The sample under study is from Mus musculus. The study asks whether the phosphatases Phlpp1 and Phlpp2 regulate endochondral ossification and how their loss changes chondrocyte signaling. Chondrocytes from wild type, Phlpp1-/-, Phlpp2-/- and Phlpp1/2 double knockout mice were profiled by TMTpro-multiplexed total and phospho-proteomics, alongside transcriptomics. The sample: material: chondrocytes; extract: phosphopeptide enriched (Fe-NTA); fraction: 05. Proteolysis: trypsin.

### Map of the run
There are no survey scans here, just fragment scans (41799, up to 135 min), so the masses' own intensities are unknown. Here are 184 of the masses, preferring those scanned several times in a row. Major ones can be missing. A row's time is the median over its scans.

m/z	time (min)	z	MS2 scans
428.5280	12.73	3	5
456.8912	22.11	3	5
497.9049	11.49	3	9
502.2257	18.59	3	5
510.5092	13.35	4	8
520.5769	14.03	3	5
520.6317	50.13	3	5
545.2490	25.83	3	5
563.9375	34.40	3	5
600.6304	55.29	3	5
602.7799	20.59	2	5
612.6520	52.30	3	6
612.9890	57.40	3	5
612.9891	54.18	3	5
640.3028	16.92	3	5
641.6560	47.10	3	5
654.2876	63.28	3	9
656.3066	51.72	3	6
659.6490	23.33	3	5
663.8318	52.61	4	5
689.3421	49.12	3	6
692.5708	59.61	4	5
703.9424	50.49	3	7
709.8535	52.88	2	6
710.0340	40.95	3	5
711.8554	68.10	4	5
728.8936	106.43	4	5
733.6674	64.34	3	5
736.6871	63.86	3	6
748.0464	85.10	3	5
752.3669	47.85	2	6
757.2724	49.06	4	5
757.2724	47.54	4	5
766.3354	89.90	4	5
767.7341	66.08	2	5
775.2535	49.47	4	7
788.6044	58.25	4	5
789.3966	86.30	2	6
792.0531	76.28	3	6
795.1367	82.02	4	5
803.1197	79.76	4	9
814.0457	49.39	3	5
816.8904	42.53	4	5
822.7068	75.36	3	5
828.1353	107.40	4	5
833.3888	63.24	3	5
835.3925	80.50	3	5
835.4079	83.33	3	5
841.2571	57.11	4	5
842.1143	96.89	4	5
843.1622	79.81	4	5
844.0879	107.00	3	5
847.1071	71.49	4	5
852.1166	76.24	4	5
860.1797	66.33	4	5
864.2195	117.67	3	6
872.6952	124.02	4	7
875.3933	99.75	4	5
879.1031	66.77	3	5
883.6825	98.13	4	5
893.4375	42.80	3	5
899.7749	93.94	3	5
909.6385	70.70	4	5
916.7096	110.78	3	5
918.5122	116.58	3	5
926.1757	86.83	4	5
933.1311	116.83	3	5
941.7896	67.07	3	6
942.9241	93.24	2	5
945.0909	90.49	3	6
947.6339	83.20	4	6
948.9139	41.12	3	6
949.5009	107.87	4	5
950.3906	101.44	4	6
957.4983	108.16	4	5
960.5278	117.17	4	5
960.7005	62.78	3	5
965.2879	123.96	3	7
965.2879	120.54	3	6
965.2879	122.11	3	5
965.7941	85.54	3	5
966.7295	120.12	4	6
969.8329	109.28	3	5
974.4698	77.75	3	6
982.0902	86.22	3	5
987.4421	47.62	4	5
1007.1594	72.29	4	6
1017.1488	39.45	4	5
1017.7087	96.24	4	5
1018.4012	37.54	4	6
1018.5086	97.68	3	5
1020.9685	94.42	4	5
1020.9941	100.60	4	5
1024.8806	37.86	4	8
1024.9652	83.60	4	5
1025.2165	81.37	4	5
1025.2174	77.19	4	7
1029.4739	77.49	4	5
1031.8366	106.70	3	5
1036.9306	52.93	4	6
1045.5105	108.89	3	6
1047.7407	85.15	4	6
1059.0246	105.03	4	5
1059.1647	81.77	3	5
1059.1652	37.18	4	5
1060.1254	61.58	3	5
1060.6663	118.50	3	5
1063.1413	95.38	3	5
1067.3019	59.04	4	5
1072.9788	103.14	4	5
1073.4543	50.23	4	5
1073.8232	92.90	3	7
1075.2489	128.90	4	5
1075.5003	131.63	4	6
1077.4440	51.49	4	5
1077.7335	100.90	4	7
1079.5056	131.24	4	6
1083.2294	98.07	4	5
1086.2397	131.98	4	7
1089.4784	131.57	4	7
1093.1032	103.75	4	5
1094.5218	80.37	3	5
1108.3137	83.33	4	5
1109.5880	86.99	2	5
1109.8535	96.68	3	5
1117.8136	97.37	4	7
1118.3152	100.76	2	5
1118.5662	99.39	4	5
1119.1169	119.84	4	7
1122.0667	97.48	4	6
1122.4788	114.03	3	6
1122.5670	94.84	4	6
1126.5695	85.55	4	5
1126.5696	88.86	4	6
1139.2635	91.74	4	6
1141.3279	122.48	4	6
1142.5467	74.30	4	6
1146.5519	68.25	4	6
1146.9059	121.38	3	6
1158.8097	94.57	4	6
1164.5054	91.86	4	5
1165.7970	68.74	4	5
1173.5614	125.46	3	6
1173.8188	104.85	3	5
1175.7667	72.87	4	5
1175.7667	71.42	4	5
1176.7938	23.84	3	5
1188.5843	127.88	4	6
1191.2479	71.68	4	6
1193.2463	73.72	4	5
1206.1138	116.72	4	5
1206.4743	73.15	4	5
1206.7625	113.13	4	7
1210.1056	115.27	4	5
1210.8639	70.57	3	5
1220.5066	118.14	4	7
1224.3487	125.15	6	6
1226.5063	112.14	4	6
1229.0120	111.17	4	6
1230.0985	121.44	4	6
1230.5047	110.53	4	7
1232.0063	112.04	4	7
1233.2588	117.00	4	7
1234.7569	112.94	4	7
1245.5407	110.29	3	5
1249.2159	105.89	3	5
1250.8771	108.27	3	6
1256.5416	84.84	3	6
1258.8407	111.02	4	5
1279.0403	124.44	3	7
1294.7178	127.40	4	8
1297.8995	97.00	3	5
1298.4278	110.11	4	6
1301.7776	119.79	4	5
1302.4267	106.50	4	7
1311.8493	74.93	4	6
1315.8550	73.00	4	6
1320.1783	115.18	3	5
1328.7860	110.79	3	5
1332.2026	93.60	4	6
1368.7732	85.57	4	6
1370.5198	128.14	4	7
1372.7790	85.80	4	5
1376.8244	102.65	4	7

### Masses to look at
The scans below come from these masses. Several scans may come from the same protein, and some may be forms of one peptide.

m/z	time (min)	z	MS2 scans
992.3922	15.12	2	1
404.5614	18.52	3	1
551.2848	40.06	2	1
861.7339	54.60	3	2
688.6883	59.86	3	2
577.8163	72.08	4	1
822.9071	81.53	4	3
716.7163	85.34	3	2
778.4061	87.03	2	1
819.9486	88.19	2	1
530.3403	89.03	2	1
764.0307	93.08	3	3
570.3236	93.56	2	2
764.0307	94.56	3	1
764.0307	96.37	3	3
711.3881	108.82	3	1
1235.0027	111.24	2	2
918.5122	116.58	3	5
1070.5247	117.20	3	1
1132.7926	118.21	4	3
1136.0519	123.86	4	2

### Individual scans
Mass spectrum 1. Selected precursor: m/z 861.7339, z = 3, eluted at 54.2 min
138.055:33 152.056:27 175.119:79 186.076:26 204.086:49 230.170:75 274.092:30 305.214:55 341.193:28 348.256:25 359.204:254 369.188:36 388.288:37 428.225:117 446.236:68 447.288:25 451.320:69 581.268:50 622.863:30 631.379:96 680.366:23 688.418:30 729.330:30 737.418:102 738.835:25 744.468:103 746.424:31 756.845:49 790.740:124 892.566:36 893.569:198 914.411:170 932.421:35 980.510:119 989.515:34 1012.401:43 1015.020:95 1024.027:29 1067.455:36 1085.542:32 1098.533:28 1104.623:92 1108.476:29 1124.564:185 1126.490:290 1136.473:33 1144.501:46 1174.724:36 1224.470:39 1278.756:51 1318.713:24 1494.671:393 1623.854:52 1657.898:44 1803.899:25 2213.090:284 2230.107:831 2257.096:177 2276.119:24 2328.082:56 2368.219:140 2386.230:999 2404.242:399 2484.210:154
Leading candidate: (tmtpro)-SK(tmtpro)S(ph)PRDPDANWDS(ph)PSR, 80%; (tmtpro)-S(ph)K(tmtpro)SPRDPDANWDS(ph)PSR, 15%
The peaks do not settle the modification site.
Protein: AF4/FMR2 family member 4 (Aff4, Q9ESC8)
Peak identities for the first candidate: 1494.671 is y13-H3PO4 | 1126.490 is y10-H3PO4 | 359.204 is y3 | 893.569 is b3-H3PO4 | 914.411 is y8-H3PO4 | 980.510 is b12-H3PO4++ | 428.225 is y4-H3PO4 | 737.418 is b8-H3PO4++ | 631.379 is b6-H3PO4++ | 175.119 is y1 | 305.214 is cleaved tag | 581.268 is internal-PRDPD | 1224.470 is y10 | 369.188 is internal-PRD | 729.330 is y6-H3PO4 | 341.193 is y3-H2O | 447.288 is b3-H3PO4++ | 680.366 is b6++

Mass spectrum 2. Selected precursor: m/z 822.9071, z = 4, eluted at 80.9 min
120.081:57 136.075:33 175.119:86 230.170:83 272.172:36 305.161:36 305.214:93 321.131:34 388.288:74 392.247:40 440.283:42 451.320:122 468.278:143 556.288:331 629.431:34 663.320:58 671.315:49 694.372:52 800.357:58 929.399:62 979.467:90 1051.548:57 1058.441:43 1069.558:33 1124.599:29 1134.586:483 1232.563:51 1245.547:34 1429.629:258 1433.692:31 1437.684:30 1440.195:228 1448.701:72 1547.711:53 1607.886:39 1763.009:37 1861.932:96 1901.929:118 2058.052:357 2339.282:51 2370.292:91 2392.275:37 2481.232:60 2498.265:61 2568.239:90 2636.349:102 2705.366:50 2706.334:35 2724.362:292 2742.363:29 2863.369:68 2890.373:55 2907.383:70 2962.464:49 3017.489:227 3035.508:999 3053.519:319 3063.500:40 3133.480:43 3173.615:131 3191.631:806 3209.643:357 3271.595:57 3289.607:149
Leading candidate: (tmtpro)-YPESNRT(ph)PVK(tmtpro)PSSVEEEDSFFR, 90%
Protein: AF4/FMR2 family member 4 (Aff4, Q9ESC8)
Peak identities: 1134.586 is b7-H3PO4 | 556.288 is y4 | 468.278 is b1 | 305.214 is cleaved tag | 175.119 is y1 | 929.399 is y7 | 800.357 is y6 | 1051.548 is b6 | 120.081 is imm. F | 694.372 is b3 | 1232.563 is b7 | 671.315 is y5 | 1058.441 is y8 | 440.283 is a1 | 1763.009 is b10-H3PO4 | 305.161 is y2-NH3 | 629.431 is internal-PVK(tmtpro) | 136.075 is imm. Y

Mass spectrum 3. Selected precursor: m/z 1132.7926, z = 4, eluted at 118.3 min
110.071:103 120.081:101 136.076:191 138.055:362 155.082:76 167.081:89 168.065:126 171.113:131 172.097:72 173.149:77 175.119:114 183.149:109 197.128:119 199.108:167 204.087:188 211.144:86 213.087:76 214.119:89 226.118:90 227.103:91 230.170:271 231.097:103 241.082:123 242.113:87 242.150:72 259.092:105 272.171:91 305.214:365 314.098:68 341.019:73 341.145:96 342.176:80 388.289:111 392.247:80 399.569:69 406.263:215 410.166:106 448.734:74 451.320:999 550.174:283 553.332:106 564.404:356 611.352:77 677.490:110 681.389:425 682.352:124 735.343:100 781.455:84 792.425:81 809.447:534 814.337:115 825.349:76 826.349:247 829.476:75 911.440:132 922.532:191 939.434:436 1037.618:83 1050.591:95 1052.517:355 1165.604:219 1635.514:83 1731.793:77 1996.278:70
Leading candidate: (tmtpro)-TFQQIQEEEDDDYPGSYS(ph)PQDPSAGPLLTEELIK(tmtpro), 35%; (tmtpro)-TFQQIQEEEDDDYPGSYSPQDPSAGPLLT(ph)EELIK(tmtpro), 15%; (tmtpro)-TFQQIQEEEDDDY(ph)PGSYSPQDPSAGPLLTEELIK(tmtpro), 15%; (tmtpro)-TFQQIQEEEDDDYPGSY(ph)SPQDPSAGPLLTEELIK(tmtpro), 10%
The peaks do not settle the modification site.
Protein: Regulation of nuclear pre-mRNA domain-containing protein 1B (Rprd1b, Q9CSU0), if the peptide is right
Peak identities for the first candidate: 451.320 is y1 | 809.447 is b4 | 681.389 is b3 | 305.214 is cleaved tag | 564.404 is y2 | 406.263 is b1 | 136.076 is imm. Y | 922.532 is b5 | 677.490 is y3 | 553.332 is b2 | 120.081 is imm. F | 341.145 is internal-PQD | 1050.591 is b6 | 226.118 is internal-AGP | 242.113 is internal-PGS | 781.455 is a4 | 792.425 is b4-NH3

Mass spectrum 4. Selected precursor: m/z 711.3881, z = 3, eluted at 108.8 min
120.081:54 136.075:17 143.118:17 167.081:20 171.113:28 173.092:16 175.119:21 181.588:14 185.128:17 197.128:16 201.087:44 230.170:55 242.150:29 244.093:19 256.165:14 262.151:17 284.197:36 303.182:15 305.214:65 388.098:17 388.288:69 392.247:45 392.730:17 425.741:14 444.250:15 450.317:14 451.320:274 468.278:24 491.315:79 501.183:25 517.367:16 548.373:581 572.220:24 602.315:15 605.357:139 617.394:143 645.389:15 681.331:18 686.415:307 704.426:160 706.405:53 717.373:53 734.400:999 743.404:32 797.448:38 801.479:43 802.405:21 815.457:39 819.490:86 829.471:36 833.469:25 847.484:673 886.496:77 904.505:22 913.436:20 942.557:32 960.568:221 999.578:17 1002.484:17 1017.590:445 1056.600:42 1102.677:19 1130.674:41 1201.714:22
Leading candidate: (tmtpro)-SVNEILGLAESS(ph)PK(tmtpro), 95%
Protein: Caspase activity and apoptosis inhibitor 1 (Caap1, Q8VDY9)
Peak identities: 734.400 is b4 | 847.484 is b5 | 548.373 is y2 | 1017.590 is b7 | 451.320 is y1 | 960.568 is b6 | 704.426 is y4-H3PO4 | 617.394 is y3-H3PO4 | 605.357 is b3 | 819.490 is a5 | 491.315 is b2 | 305.214 is cleaved tag | 717.373 is b4-NH3 | 706.405 is a4 | 392.247 is b1 | 201.087 is internal-AE | 1130.674 is b8 | 284.197 is internal-ILG | 829.471 is b5-H2O | 942.557 is b6-H2O | 242.150 is internal-GLA | 171.113 is internal-LG | 833.469 is y5-H3PO4 | 1201.714 is b9 | 904.505 is y6-H3PO4 | 802.405 is y4 | 913.436 is y5-H2O | 1102.677 is a8 | 244.093 is internal-NE | 1002.484 is y6 | 999.578 is b7-H2O | 185.128 is internal-LA | 143.118 is internal-LG-CO | 173.092 is internal-AE-CO

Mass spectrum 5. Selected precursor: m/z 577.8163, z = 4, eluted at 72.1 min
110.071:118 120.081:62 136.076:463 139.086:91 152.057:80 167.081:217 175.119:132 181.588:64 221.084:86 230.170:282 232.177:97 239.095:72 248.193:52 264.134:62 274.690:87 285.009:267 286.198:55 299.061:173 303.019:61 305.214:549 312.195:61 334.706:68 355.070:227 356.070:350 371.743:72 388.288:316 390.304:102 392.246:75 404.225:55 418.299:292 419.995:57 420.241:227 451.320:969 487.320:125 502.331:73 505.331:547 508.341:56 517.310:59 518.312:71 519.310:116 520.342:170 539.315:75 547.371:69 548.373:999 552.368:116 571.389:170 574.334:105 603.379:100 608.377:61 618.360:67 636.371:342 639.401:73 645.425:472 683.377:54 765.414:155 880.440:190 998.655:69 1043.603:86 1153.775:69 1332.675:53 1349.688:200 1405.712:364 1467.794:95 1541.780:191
Leading candidate: (tmtpro)-LSMEDSK(tmtpro)S(ph)PPPK(tmtpro), 90%; (tmtpro)-LSMEDS(ph)K(tmtpro)SPPPK(tmtpro), 10%
The peaks do not settle the modification site.
Protein: Regulation of nuclear pre-mRNA domain-containing protein 1B (Rprd1b, Q9CSU0)
Peak identities for the first candidate: 548.373 is y2 | 451.320 is y1 | 305.214 is cleaved tag | 505.331 is b2 | 645.425 is y3 | 636.371 is b3 | 418.299 is b1 | 880.440 is b5 | 765.414 is b4 | 487.320 is b2-H2O | 390.304 is a1 | 274.690 is y2++ | 371.743 is y4++ | 618.360 is b3-H2O | 608.377 is a3

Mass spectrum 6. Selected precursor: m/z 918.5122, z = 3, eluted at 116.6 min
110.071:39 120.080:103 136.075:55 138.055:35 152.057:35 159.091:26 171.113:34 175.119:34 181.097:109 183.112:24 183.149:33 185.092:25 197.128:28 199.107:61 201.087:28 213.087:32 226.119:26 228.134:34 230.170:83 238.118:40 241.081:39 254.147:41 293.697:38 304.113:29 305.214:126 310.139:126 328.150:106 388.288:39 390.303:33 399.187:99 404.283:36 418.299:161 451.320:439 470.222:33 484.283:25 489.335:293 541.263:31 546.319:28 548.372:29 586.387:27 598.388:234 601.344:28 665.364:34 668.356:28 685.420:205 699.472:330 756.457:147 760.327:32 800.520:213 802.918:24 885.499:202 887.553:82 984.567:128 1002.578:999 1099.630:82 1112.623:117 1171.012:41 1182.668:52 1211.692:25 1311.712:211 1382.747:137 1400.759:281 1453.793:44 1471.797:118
Leading candidate: (tmtpro)-LAPITSDPTEAAAVGAVEASFK(tmtpro), 99%
Protein: Pyruvate kinase PKM (Pkm, P52480)
Peak identities: 1002.578 is b7 | 451.320 is y1 | 699.472 is b4 | 489.335 is b2 | 1400.759 is b11 | 598.388 is y2 | 800.520 is b5 | 1311.712 is b10-H2O | 685.420 is y3 | 885.499 is y5 | 418.299 is b1 | 756.457 is y4 | 1382.747 is b11-H2O | 984.567 is y6 | 305.214 is cleaved tag | 310.139 is internal-PTE-H2O | 1471.797 is b12 | 1112.623 is y8 | 181.097 is internal-PT-H2O | 328.150 is internal-PTE | 120.080 is imm. F | 399.187 is internal-PTEA | 1099.630 is b8 | 887.553 is b6 | 199.107 is internal-PT | 1182.668 is b9-H2O | 1453.793 is b12-H2O | 171.113 is internal-AV | 228.134 is internal-AVG | 470.222 is internal-PTEAA | 390.303 is a1 | 213.087 is internal-DP | 541.263 is internal-PTEAAA | 304.113 is internal-TSD | 201.087 is internal-EA | 586.387 is b3 | 185.092 is internal-DP-CO | 1211.692 is y9

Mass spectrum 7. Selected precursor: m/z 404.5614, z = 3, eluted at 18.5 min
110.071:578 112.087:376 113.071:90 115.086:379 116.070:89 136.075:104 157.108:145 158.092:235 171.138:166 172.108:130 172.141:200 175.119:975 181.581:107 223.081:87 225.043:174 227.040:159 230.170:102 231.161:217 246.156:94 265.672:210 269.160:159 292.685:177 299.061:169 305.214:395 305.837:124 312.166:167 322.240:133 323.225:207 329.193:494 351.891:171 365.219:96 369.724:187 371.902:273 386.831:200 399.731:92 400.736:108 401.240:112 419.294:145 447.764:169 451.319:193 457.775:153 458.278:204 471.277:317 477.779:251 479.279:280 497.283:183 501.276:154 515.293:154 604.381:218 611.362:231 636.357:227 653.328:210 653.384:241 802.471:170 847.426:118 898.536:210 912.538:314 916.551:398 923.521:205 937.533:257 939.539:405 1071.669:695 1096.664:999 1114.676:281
Leading candidate: (tmtpro)-RS(ph)VRPGR, 95%
Protein: Protein scribble homolog (Scrib, Q80U72)
Peak identities: 175.119 is y1 | 329.193 is y3 | 305.214 is cleaved tag | 112.087 is imm. R-NH3 | 371.902 is prec-H3PO4+++ | 653.384 is y6-H3PO4 | 158.092 is y1-NH3 | 231.161 is b1++ | 265.672 is b2-H3PO4++ | 292.685 is y5++ | 312.166 is y3-NH3 | 157.108 is y1-H2O

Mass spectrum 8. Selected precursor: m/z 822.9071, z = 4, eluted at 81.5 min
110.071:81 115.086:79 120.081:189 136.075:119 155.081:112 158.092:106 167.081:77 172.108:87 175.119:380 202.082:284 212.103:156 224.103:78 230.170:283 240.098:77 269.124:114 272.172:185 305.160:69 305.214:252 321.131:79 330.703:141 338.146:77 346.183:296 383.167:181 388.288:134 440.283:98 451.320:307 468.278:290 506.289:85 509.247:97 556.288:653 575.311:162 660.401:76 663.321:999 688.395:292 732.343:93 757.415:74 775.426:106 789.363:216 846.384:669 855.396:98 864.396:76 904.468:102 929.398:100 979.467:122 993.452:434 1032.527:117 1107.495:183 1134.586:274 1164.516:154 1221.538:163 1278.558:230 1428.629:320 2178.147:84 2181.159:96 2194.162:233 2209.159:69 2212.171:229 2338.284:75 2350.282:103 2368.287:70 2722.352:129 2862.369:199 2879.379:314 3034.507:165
The same precursor as scan 2. Recurring here: scan 2's b1, y1, y4 and y7.
Leading candidate: (tmtpro)-YPESNRT(ph)PVK(tmtpro)PSSVEEEDSFFR, 55%; (tmtpro)-YPES(ph)NRTPVK(tmtpro)PSSVEEEDSFFR, 35%
The peaks do not settle the modification site.
Protein: AF4/FMR2 family member 4 (Aff4, Q9ESC8)
Peak identities for the first candidate: 556.288 is y4 | 175.119 is y1 | 1428.629 is y12 | 468.278 is b1 | 1134.586 is b7-H3PO4 | 305.214 is cleaved tag | 120.081 is imm. F | 136.075 is imm. Y | 158.092 is y1-NH3 | 929.398 is y7 | 440.283 is a1 | 305.160 is y2-NH3

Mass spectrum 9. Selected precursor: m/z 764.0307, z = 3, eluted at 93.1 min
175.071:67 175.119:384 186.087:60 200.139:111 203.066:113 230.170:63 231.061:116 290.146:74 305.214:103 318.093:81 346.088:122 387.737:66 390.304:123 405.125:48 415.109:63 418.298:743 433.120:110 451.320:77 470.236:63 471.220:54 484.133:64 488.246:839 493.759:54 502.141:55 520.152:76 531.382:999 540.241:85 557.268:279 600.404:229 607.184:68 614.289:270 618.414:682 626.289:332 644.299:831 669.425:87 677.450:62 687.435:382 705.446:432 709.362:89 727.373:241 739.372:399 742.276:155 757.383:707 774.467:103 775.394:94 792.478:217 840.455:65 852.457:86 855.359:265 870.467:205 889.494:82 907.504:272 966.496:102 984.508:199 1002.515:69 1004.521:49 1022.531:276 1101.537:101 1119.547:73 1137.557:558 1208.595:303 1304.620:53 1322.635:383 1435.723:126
Leading candidate: (tmtpro)-LLSSSDDDANILSS(ph)PTDR, 98%
Protein: Mediator of RNA polymerase II transcription subunit 24 (Med24, Q99K74)
Peak identities: 531.382 is b2 | 488.246 is y4 | 644.299 is y6-H3PO4 | 418.298 is b1 | 757.383 is y7-H3PO4 | 618.414 is b3 | 1137.557 is b8 | 705.446 is b4 | 175.119 is y1 | 1322.635 is b10 | 687.435 is b4-H2O | 1208.595 is b9 | 557.268 is y5-H3PO4 | 1022.531 is b7 | 907.504 is b6 | 855.359 is y7 | 600.404 is b3-H2O | 792.478 is b5 | 870.467 is y8-H3PO4 | 984.508 is y9-H3PO4 | 742.276 is y6 | 1435.723 is b11 | 390.304 is a1 | 346.088 is internal-DDD | 231.061 is internal-DD | 203.066 is internal-SD | 433.120 is internal-SDDD | 774.467 is b5-H2O | 305.214 is cleaved tag | 889.494 is b6-H2O | 318.093 is internal-SDD | 290.146 is y2 | 1119.547 is b8-H2O | 175.071 is internal-SS | 470.236 is y4-H2O | 677.450 is a4 | 186.087 is internal-AN | 471.220 is y4-NH3 | 1304.620 is b10-H2O | 1004.521 is b7-H2O | 405.125 is internal-SSDD

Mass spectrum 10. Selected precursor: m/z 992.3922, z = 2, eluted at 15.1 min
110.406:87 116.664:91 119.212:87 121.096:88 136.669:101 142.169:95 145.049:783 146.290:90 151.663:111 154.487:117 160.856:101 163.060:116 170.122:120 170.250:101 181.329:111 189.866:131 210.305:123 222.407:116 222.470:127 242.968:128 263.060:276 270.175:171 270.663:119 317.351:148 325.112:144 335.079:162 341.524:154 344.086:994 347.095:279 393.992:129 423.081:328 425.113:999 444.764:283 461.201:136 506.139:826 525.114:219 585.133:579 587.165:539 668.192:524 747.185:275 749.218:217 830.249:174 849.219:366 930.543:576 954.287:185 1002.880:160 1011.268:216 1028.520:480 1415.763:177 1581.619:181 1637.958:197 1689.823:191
Leading candidate: (ac)-M(ox)AAATATAGTAAC(cam)SSSSSS(ph)R, 10%; (ac)-M(ox)AAATATAGTAAC(cam)SSSSS(ph)SR, 10%; (ac)-M(ox)AAATATAGTAAC(cam)S(ph)SSSSSR, 10%; (ac)-M(ox)AAATATAGTAAC(cam)SS(ph)SSSSR, 10%
The peaks do not settle the modification site.
Protein: CDK5 and ABL1 enzyme substrate 1 (Cables1, Q9ESJ1), if the peptide is right
Peak identities for the first candidate: 1581.619 is y16

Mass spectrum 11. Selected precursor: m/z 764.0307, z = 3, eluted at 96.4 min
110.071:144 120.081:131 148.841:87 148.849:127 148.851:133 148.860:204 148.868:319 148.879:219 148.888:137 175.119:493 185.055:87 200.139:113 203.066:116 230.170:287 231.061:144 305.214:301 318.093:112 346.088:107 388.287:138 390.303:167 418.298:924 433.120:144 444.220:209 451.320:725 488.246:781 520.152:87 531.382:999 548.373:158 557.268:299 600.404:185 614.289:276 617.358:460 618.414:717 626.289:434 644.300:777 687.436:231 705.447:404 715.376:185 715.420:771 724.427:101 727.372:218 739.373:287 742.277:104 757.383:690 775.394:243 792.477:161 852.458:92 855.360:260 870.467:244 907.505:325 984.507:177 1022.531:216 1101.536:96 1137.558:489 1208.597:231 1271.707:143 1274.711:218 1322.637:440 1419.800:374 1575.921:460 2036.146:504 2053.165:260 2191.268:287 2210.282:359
The same precursor as scan 9, but 3 min later. Recurring here: scan 9's b7, b8, b9, b10, y1, y4, y6 and y7.
Leading candidate: (tmtpro)-LLSSSDDDANILSS(ph)PTDR, 98%
Protein: Mediator of RNA polymerase II transcription subunit 24 (Med24, Q99K74)
Peak identities: 531.382 is b2 | 418.298 is b1 | 488.246 is y4 | 644.300 is y6-H3PO4 | 618.414 is b3 | 757.383 is y7-H3PO4 | 175.119 is y1 | 1137.558 is b8 | 1322.637 is b10 | 705.447 is b4 | 907.505 is b6 | 305.214 is cleaved tag | 557.268 is y5-H3PO4 | 855.360 is y7 | 870.467 is y8-H3PO4 | 1208.597 is b9 | 687.436 is b4-H2O | 1022.531 is b7 | 600.404 is b3-H2O | 984.507 is y9-H3PO4 | 390.303 is a1 | 792.477 is b5 | 433.120 is internal-SDDD | 231.061 is internal-DD | 203.066 is internal-SD | 318.093 is internal-SDD | 346.088 is internal-DDD | 742.277 is y6 | 185.055 is internal-SD-H2O

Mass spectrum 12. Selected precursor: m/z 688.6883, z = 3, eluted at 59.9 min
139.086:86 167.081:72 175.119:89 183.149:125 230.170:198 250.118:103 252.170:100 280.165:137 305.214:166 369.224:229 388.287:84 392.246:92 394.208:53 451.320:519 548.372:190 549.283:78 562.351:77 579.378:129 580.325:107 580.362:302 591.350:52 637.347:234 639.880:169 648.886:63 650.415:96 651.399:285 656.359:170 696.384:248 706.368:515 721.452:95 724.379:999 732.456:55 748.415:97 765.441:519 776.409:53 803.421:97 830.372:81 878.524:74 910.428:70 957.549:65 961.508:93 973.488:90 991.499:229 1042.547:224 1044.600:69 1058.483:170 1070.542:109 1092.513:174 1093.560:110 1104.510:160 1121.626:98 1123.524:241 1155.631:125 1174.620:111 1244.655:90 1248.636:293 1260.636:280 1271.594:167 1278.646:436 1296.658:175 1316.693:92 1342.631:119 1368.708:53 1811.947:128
Leading candidate: (tmtpro)-SSTGSPTS(ph)PINAEK(tmtpro), 95%; (tmtpro)-SSTGSPT(ph)SPINAEK(tmtpro), 5%
The peaks do not settle the modification site.
Protein: Myosin light chain kinase, smooth muscle (Mylk, Q6PDN3)
Peak identities for the first candidate: 724.379 is b5 | 765.441 is y4 | 451.320 is y1 | 706.368 is b5-H2O | 580.362 is y2 | 651.399 is y3 | 696.384 is a5 | 637.347 is b4 | 991.499 is b8-H3PO4 | 305.214 is cleaved tag | 580.325 is b3 | 748.415 is y4-NH3 | 803.421 is b6-H2O | 392.246 is b1 | 562.351 is y2-H2O | 878.524 is y5 | 1044.600 is y7-H3PO4

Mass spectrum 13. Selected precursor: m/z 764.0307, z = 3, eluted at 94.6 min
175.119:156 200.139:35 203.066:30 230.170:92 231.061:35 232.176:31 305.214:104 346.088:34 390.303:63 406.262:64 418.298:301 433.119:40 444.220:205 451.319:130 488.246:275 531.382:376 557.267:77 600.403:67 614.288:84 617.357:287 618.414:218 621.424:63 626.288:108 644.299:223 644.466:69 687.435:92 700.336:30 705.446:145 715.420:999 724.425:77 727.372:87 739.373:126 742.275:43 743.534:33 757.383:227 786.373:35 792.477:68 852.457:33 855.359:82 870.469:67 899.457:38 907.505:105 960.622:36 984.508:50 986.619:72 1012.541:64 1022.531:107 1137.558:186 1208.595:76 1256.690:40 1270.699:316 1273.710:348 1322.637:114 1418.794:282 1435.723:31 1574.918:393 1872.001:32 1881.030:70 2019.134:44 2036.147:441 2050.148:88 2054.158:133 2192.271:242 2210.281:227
The same precursor as scan 9. Shared peaks include that scan's b8, b9, b10, b11, y1, y4, y6 and y7.
Leading candidate: (tmtpro)-LLSSSDDDANILSS(ph)PTDR, 95%
Protein: Mediator of RNA polymerase II transcription subunit 24 (Med24, Q99K74)
Peak identities: 531.382 is b2 | 418.298 is b1 | 488.246 is y4 | 757.383 is y7-H3PO4 | 644.299 is y6-H3PO4 | 618.414 is b3 | 1137.558 is b8 | 175.119 is y1 | 705.446 is b4 | 1322.637 is b10 | 1022.531 is b7 | 907.505 is b6 | 305.214 is cleaved tag | 687.435 is b4-H2O | 855.359 is y7 | 557.267 is y5-H3PO4 | 1208.595 is b9 | 792.477 is b5 | 600.403 is b3-H2O | 870.469 is y8-H3PO4 | 390.303 is a1 | 984.508 is y9-H3PO4 | 742.275 is y6 | 433.119 is internal-SDDD | 346.088 is internal-DDD | 1435.723 is b11

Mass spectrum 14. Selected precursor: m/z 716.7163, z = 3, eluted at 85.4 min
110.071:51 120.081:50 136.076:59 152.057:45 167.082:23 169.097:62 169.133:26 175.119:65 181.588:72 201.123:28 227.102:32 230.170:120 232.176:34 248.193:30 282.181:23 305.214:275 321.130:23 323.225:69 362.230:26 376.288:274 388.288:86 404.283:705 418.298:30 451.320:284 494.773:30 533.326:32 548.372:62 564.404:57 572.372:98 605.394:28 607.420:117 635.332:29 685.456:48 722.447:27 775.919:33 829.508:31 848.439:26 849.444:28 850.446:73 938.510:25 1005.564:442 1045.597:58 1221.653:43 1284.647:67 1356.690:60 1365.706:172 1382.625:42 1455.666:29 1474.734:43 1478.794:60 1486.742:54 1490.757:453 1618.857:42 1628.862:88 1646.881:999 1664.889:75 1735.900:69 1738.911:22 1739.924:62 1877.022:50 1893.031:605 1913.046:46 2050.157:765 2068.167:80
Leading candidate: (tmtpro)-VPAIGSFS(ph)PGEDRK(tmtpro), 98%
Protein: Myosin light chain kinase, smooth muscle (Mylk, Q6PDN3)
Peak identities: 1646.881 is y13-H3PO4 | 404.283 is b1 | 1005.564 is y6 | 451.320 is y1 | 305.214 is cleaved tag | 376.288 is a1 | 1365.706 is y10-H3PO4 | 607.420 is y2 | 572.372 is b3 | 169.097 is internal-PA | 1478.794 is y11-H3PO4 | 1045.597 is b8-H3PO4 | 120.081 is imm. F | 685.456 is b4 | 1221.653 is y8-H3PO4 | 829.508 is b6 | 494.773 is y6-NH3++ | 722.447 is y3 | 282.181 is internal-PAI

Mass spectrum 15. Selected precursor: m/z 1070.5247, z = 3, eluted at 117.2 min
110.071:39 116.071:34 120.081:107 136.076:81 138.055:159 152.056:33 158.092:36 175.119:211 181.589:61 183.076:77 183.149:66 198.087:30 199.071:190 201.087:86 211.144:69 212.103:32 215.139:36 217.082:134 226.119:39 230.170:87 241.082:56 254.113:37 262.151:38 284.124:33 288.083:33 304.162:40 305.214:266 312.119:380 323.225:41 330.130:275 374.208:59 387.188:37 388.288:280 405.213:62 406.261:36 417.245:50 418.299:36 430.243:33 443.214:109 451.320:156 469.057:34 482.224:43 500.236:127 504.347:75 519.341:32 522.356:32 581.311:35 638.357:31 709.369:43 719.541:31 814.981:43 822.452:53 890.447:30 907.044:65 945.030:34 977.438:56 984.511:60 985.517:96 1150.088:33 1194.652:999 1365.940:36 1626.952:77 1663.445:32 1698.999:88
Leading candidate: (ac)-ASELGAGDDGS(ph)STELAK(tmtpro)PLYLQYLER, 35%; (ac)-ASELGAGDDGSS(ph)TELAK(tmtpro)PLYLQYLER, 35%; (ac)-ASELGAGDDGSST(ph)ELAK(tmtpro)PLYLQYLER, 20%
The peaks do not settle the modification site.
Protein: Chromatin-remodeling ATPase INO80 (Ino80, Q6ZPV2)
Peak identities for the first candidate: 1194.652 is y9 | 312.119 is b3-H2O | 330.130 is b3 | 305.214 is cleaved tag | 175.119 is y1 | 199.071 is internal-SE-H2O | 217.082 is internal-SE | 500.236 is b5 | 443.214 is b4 | 201.087 is b2 | 136.076 is imm. Y | 183.076 is b2-H2O | 1626.952 is y10 | 504.347 is internal-AK(tmtpro) | 211.144 is internal-PL | 183.149 is internal-PL-CO | 405.213 is internal-YLQ | 984.511 is y7 | 374.208 is internal-PLY | 417.245 is y3 | 482.224 is b5-H2O | 304.162 is y2 | 387.188 is internal-SELG | 158.092 is y1-NH3 | 288.083 is internal-GDD

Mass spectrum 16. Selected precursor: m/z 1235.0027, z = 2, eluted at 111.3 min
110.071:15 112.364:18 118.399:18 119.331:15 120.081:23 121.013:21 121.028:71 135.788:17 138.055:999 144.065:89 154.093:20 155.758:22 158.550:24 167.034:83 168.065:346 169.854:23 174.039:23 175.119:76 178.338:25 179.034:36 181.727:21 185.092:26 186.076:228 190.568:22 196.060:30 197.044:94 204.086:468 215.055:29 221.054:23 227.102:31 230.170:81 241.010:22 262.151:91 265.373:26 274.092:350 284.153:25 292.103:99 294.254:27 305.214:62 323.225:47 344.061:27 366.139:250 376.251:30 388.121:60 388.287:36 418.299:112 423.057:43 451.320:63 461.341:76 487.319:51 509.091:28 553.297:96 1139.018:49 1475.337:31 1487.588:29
Leading candidate: no reliable match

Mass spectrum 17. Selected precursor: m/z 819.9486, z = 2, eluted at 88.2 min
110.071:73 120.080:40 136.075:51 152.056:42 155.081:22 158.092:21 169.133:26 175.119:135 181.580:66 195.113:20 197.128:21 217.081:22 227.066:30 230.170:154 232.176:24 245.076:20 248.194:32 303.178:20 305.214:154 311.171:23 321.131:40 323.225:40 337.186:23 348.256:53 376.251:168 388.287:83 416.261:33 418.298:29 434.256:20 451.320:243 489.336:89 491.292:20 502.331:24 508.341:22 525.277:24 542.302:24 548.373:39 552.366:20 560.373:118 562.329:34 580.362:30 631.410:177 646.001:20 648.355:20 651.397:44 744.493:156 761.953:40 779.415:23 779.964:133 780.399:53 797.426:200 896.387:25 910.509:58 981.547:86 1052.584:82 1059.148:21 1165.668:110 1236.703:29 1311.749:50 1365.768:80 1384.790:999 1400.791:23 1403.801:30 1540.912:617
Leading candidate: (tmtpro)-ALAALPSAGS(ph)LQR, 70%; (tmtpro)-ALAALPS(ph)AGSLQR, 25%
The peaks do not settle the modification site.
Protein: Protein scribble homolog (Scrib, Q80U72)
Peak identities for the first candidate: 797.426 is y8-H3PO4 | 631.410 is b4 | 376.251 is b1 | 744.493 is b5 | 305.214 is cleaved tag | 175.119 is y1 | 560.373 is b3 | 1165.668 is y12-H3PO4 | 489.336 is b2 | 981.547 is y10-H3PO4 | 1052.584 is y11-H3PO4 | 910.509 is y9-H3PO4 | 348.256 is a1 | 416.261 is y3 | 542.302 is y5-H3PO4 | 158.092 is y1-NH3 | 303.178 is y2

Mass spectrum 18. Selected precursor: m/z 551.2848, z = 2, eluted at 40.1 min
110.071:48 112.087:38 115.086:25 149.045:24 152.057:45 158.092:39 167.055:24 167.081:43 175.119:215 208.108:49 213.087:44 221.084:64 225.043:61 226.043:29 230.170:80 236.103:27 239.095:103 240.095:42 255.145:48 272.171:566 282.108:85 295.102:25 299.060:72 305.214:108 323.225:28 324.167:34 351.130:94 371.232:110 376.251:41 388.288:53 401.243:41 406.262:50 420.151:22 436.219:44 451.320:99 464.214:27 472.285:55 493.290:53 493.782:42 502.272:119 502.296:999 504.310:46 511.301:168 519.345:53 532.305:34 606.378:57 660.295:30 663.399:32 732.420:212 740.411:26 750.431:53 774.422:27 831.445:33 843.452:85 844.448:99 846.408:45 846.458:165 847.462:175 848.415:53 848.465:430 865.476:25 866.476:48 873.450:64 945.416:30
Leading candidate: (tmtpro)-TLSGS(ph)PR, 95%; (tmtpro)-STIGS(ph)PR, 5%
More than one sequence is compatible with the scan.
Protein: CDK5 and ABL1 enzyme substrate 1 (Cables1, Q9ESJ1) (or a close relative)
Peak identities for the first candidate: 502.296 is prec-H3PO4++ | 272.171 is y2 | 175.119 is y1 | 732.420 is b5-H3PO4 | 305.214 is cleaved tag | 606.378 is b3 | 519.345 is b2 | 406.262 is b1 | 255.145 is y2-NH3 | 158.092 is y1-NH3 | 112.087 is imm. R-NH3 | 663.399 is b4

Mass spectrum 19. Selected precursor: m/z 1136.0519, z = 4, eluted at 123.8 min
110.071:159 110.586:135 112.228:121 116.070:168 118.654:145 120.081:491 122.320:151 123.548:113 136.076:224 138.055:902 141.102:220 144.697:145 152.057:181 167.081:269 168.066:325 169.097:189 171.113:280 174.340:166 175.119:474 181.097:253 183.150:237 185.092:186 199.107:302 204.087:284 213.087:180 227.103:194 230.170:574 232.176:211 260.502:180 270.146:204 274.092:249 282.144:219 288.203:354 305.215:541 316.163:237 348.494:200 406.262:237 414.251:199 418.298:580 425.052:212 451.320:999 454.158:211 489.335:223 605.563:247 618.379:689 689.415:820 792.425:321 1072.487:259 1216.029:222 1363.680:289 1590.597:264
Leading candidate: (tmtpro)-LAEAPS(ph)PAPTPSPTPLEDFGLQTSASPGRLS(ph)PDFVEELR, 20%; (tmtpro)-LAEAPS(ph)PAPTPS(ph)PTPLEDFGLQTSASPGRLSPDFVEELR, 10%; (tmtpro)-LAEAPS(ph)PAPTPSPTPLEDFGLQTSAS(ph)PGRLSPDFVEELR, 10%; (tmtpro)-LAEAPS(ph)PAPT(ph)PSPTPLEDFGLQTSASPGRLSPDFVEELR, 5%
The peaks do not settle the modification site.
Protein: a variant or close relative of Protein scribble homolog (Scrib, Q80U72), if the peptide is right
Peak identities for the first candidate: 689.415 is b4 | 618.379 is b3 | 418.298 is b1 | 305.215 is cleaved tag | 120.081 is imm. F | 175.119 is y1 | 288.203 is y2 | 792.425 is y6 | 489.335 is b2 | 282.144 is internal-PSP | 270.146 is internal-APT

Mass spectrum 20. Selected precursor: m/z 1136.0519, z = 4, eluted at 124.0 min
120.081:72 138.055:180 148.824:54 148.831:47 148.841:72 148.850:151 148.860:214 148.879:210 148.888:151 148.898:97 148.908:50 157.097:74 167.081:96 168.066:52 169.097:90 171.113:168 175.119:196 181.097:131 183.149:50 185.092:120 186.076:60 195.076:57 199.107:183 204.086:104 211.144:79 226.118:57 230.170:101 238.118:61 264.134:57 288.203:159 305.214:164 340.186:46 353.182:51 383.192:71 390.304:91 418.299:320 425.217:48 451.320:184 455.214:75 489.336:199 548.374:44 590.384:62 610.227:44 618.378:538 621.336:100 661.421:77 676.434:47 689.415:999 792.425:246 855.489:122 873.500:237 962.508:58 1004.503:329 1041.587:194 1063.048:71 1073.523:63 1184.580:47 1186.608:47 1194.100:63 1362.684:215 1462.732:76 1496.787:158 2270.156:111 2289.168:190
Leading candidate: (tmtpro)-LAEAPSPAPTPSPTPLEDFGLQTSAS(ph)PGRLS(ph)PDFVEELR, 50%; (tmtpro)-LAEAPSPAPTPSPTPLEDFGLQTS(ph)ASPGRLS(ph)PDFVEELR, 10%; (tmtpro)-LAEAPSPAPTPS(ph)PTPLEDFGLQTSASPGRLS(ph)PDFVEELR, 10%; (tmtpro)-LAEAPSPAPT(ph)PSPTPLEDFGLQTSASPGRLS(ph)PDFVEELR, 5%
The peaks do not settle the modification site.
Protein: a variant or close relative of Protein scribble homolog (Scrib, Q80U72), if the peptide is right
Peak identities for the first candidate: 689.415 is b4 | 618.378 is b3 | 1004.503 is y8 | 418.299 is b1 | 792.425 is y6 | 873.500 is b6 | 489.336 is b2 | 175.119 is y1 | 1041.587 is b8 | 199.107 is internal-PT | 171.113 is internal-GL | 305.214 is cleaved tag | 288.203 is y2 | 1496.787 is y13-H3PO4 | 181.097 is internal-PT-H2O | 855.489 is b6-H2O | 185.092 is internal-PS | 167.081 is internal-PS-H2O | 390.304 is a1 | 169.097 is internal-AP | 211.144 is internal-PL | 661.421 is a4 | 455.214 is internal-PLED | 157.097 is internal-PS-CO | 120.081 is imm. F | 383.192 is internal-PTPS | 1073.523 is y9-H3PO4 | 590.384 is a3 | 353.182 is internal-APSP | 183.149 is internal-PL-CO | 1186.608 is y10-H3PO4 | 1184.580 is y21-H3PO4++ | 340.186 is internal-PLE

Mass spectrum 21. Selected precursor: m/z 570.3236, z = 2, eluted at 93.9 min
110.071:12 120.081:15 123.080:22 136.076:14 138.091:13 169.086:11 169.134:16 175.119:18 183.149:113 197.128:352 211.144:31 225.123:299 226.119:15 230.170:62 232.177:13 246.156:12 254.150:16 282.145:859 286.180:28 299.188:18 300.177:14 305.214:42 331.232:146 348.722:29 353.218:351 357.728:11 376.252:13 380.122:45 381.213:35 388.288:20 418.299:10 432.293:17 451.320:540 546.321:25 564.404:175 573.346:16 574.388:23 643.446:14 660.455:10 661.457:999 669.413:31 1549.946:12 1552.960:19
Leading candidate: (ac)-S(ph)IGVPIK(tmtpro), 99%
Protein: Small nuclear ribonucleoprotein Sm D3 (Snrpd3, P62320)
Peak identities: 661.457 is y3 | 282.145 is b3-H3PO4 | 451.320 is y1 | 197.128 is internal-VP | 225.123 is b2-H3PO4 | 564.404 is y2 | 183.149 is internal-PI-CO | 380.122 is b3 | 305.214 is cleaved tag | 381.213 is b4-H3PO4 | 211.144 is internal-PI | 169.134 is internal-VP-CO | 254.150 is internal-GVP | 643.446 is y3-H2O

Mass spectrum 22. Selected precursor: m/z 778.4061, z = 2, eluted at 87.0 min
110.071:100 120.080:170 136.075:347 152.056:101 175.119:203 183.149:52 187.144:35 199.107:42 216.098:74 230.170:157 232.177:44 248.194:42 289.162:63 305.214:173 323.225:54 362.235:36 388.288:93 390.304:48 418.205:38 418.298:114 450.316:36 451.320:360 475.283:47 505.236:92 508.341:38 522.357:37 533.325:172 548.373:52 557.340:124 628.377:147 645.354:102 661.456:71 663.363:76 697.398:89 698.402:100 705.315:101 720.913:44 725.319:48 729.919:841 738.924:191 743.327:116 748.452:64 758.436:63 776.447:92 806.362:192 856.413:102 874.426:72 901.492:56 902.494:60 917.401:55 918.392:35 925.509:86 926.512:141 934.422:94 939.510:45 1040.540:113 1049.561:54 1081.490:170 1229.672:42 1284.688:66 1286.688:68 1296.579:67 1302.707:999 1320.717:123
Leading candidate: (tmtpro)-LDIDS(ph)APITAR, 90%
Protein: Pyruvate kinase PKM (Pkm, P52480)
Peak identities: 175.119 is y1 | 305.214 is cleaved tag | 533.325 is b2 | 628.377 is y6 | 557.340 is y5 | 418.298 is b1 | 1040.540 is y10-H3PO4 | 697.398 is y7-H3PO4 | 925.509 is y9-H3PO4 | 902.494 is b6-H3PO4 iso1 | 901.492 is b6-H3PO4 | 390.304 is a1

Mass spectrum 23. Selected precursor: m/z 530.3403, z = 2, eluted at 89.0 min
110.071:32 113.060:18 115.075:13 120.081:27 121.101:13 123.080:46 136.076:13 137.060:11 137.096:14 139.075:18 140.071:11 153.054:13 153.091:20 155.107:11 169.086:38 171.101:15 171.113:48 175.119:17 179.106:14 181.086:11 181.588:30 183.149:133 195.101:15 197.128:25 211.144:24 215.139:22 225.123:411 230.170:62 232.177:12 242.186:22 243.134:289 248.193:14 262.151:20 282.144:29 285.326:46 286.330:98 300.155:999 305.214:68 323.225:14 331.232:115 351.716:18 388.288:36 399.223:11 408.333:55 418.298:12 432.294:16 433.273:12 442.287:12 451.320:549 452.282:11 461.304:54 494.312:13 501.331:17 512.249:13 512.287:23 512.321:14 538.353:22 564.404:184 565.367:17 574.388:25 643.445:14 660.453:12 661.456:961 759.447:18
Compared with scan 21, this peptide measures about 79.97 Da lighter. The peaks in common include scan 21's y1, y2 and y3. Moved by the same mass: that scan's b3 to 300.155.
Leading candidate: (ac)-SIGVPIK(tmtpro), 99%
Protein: Small nuclear ribonucleoprotein Sm D3 (Snrpd3, P62320)
Peak identities: 300.155 is b3 | 661.456 is y3 | 451.320 is y1 | 225.123 is b2-H2O | 243.134 is b2 | 564.404 is y2 | 183.149 is internal-PI-CO | 305.214 is cleaved tag | 171.113 is internal-IG | 282.144 is b3-H2O | 197.128 is internal-VP | 211.144 is internal-PI | 215.139 is a2 | 643.445 is y3-H2O | 399.223 is b4

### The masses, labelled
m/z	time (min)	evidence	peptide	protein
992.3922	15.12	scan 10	(ac)-M(ox)AAATATAGTAAC(cam)SSSSSS(ph)R (only a guess)	Cables1, if the peptide is right
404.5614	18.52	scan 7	(tmtpro)-RS(ph)VRPGR	Scrib
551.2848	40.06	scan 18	(tmtpro)-TLSGS(ph)PR	Cables1 (or a close relative)
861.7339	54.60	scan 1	(tmtpro)-SK(tmtpro)S(ph)PRDPDANWDS(ph)PSR (site uncertain)	Aff4
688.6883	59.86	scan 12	(tmtpro)-SSTGSPTS(ph)PINAEK(tmtpro) (site uncertain)	Mylk
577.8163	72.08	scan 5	(tmtpro)-LSMEDSK(tmtpro)S(ph)PPPK(tmtpro) (site uncertain)	Rprd1b
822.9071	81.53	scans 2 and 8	(tmtpro)-YPESNRT(ph)PVK(tmtpro)PSSVEEEDSFFR	Aff4
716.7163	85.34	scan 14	(tmtpro)-VPAIGSFS(ph)PGEDRK(tmtpro)	Mylk
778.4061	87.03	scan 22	(tmtpro)-LDIDS(ph)APITAR	Pkm
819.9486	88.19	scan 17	(tmtpro)-ALAALPSAGS(ph)LQR (site uncertain)	Scrib
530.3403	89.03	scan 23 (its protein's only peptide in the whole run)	(ac)-SIGVPIK(tmtpro)	Snrpd3 (rests on one peptide)
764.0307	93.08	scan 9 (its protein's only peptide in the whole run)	(tmtpro)-LLSSSDDDANILSS(ph)PTDR	Med24 (rests on one peptide)
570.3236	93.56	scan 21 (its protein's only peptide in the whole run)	(ac)-S(ph)IGVPIK(tmtpro)	Snrpd3 (rests on one peptide)
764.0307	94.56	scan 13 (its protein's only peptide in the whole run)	(tmtpro)-LLSSSDDDANILSS(ph)PTDR	Med24 (rests on one peptide)
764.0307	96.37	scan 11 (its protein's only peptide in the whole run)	(tmtpro)-LLSSSDDDANILSS(ph)PTDR	Med24 (rests on one peptide)
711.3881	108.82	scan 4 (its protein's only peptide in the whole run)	(tmtpro)-SVNEILGLAESS(ph)PK(tmtpro)	Caap1 (rests on one peptide)
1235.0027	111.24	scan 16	unknown	-
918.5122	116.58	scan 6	(tmtpro)-LAPITSDPTEAAAVGAVEASFK(tmtpro)	Pkm
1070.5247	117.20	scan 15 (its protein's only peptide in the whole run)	(ac)-ASELGAGDDGS(ph)STELAK(tmtpro)PLYLQYLER (site uncertain)	Ino80 (rests on one peptide)
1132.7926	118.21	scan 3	(tmtpro)-TFQQIQEEEDDDYPGSYS(ph)PQDPSAGPLLTEELIK(tmtpro) (only a guess)	Rprd1b, if the peptide is right
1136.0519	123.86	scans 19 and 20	(tmtpro)-LAEAPSPAPTPSPTPLEDFGLQTSAS(ph)PGRLS(ph)PDFVEELR (only a guess)	a variant or close relative of Scrib, if the peptide is right

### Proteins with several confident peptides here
- Scans 1, 2 and 8: 2 peptides of AF4/FMR2 family member 4 (Aff4, Q9ESC8). These scans cover residues 205-220 and 663-684 of its 1160 residues.
- Scans 6 and 22: 2 peptides of Pyruvate kinase PKM (Pkm, P52480). These scans cover residues 33-43 and 401-422 of its 531 residues.
- Scans 7 and 17: 2 peptides of Protein scribble homolog (Scrib, Q80U72). These scans cover residues 1256-1268 and 1651-1657 of its 1665 residues. Scans 19 and 20 may belong here too.
- Scans 12 and 14: 2 peptides of Myosin light chain kinase, smooth muscle (Mylk, Q6PDN3). These scans cover residues 348-361 and 1794-1807 of its 1941 residues.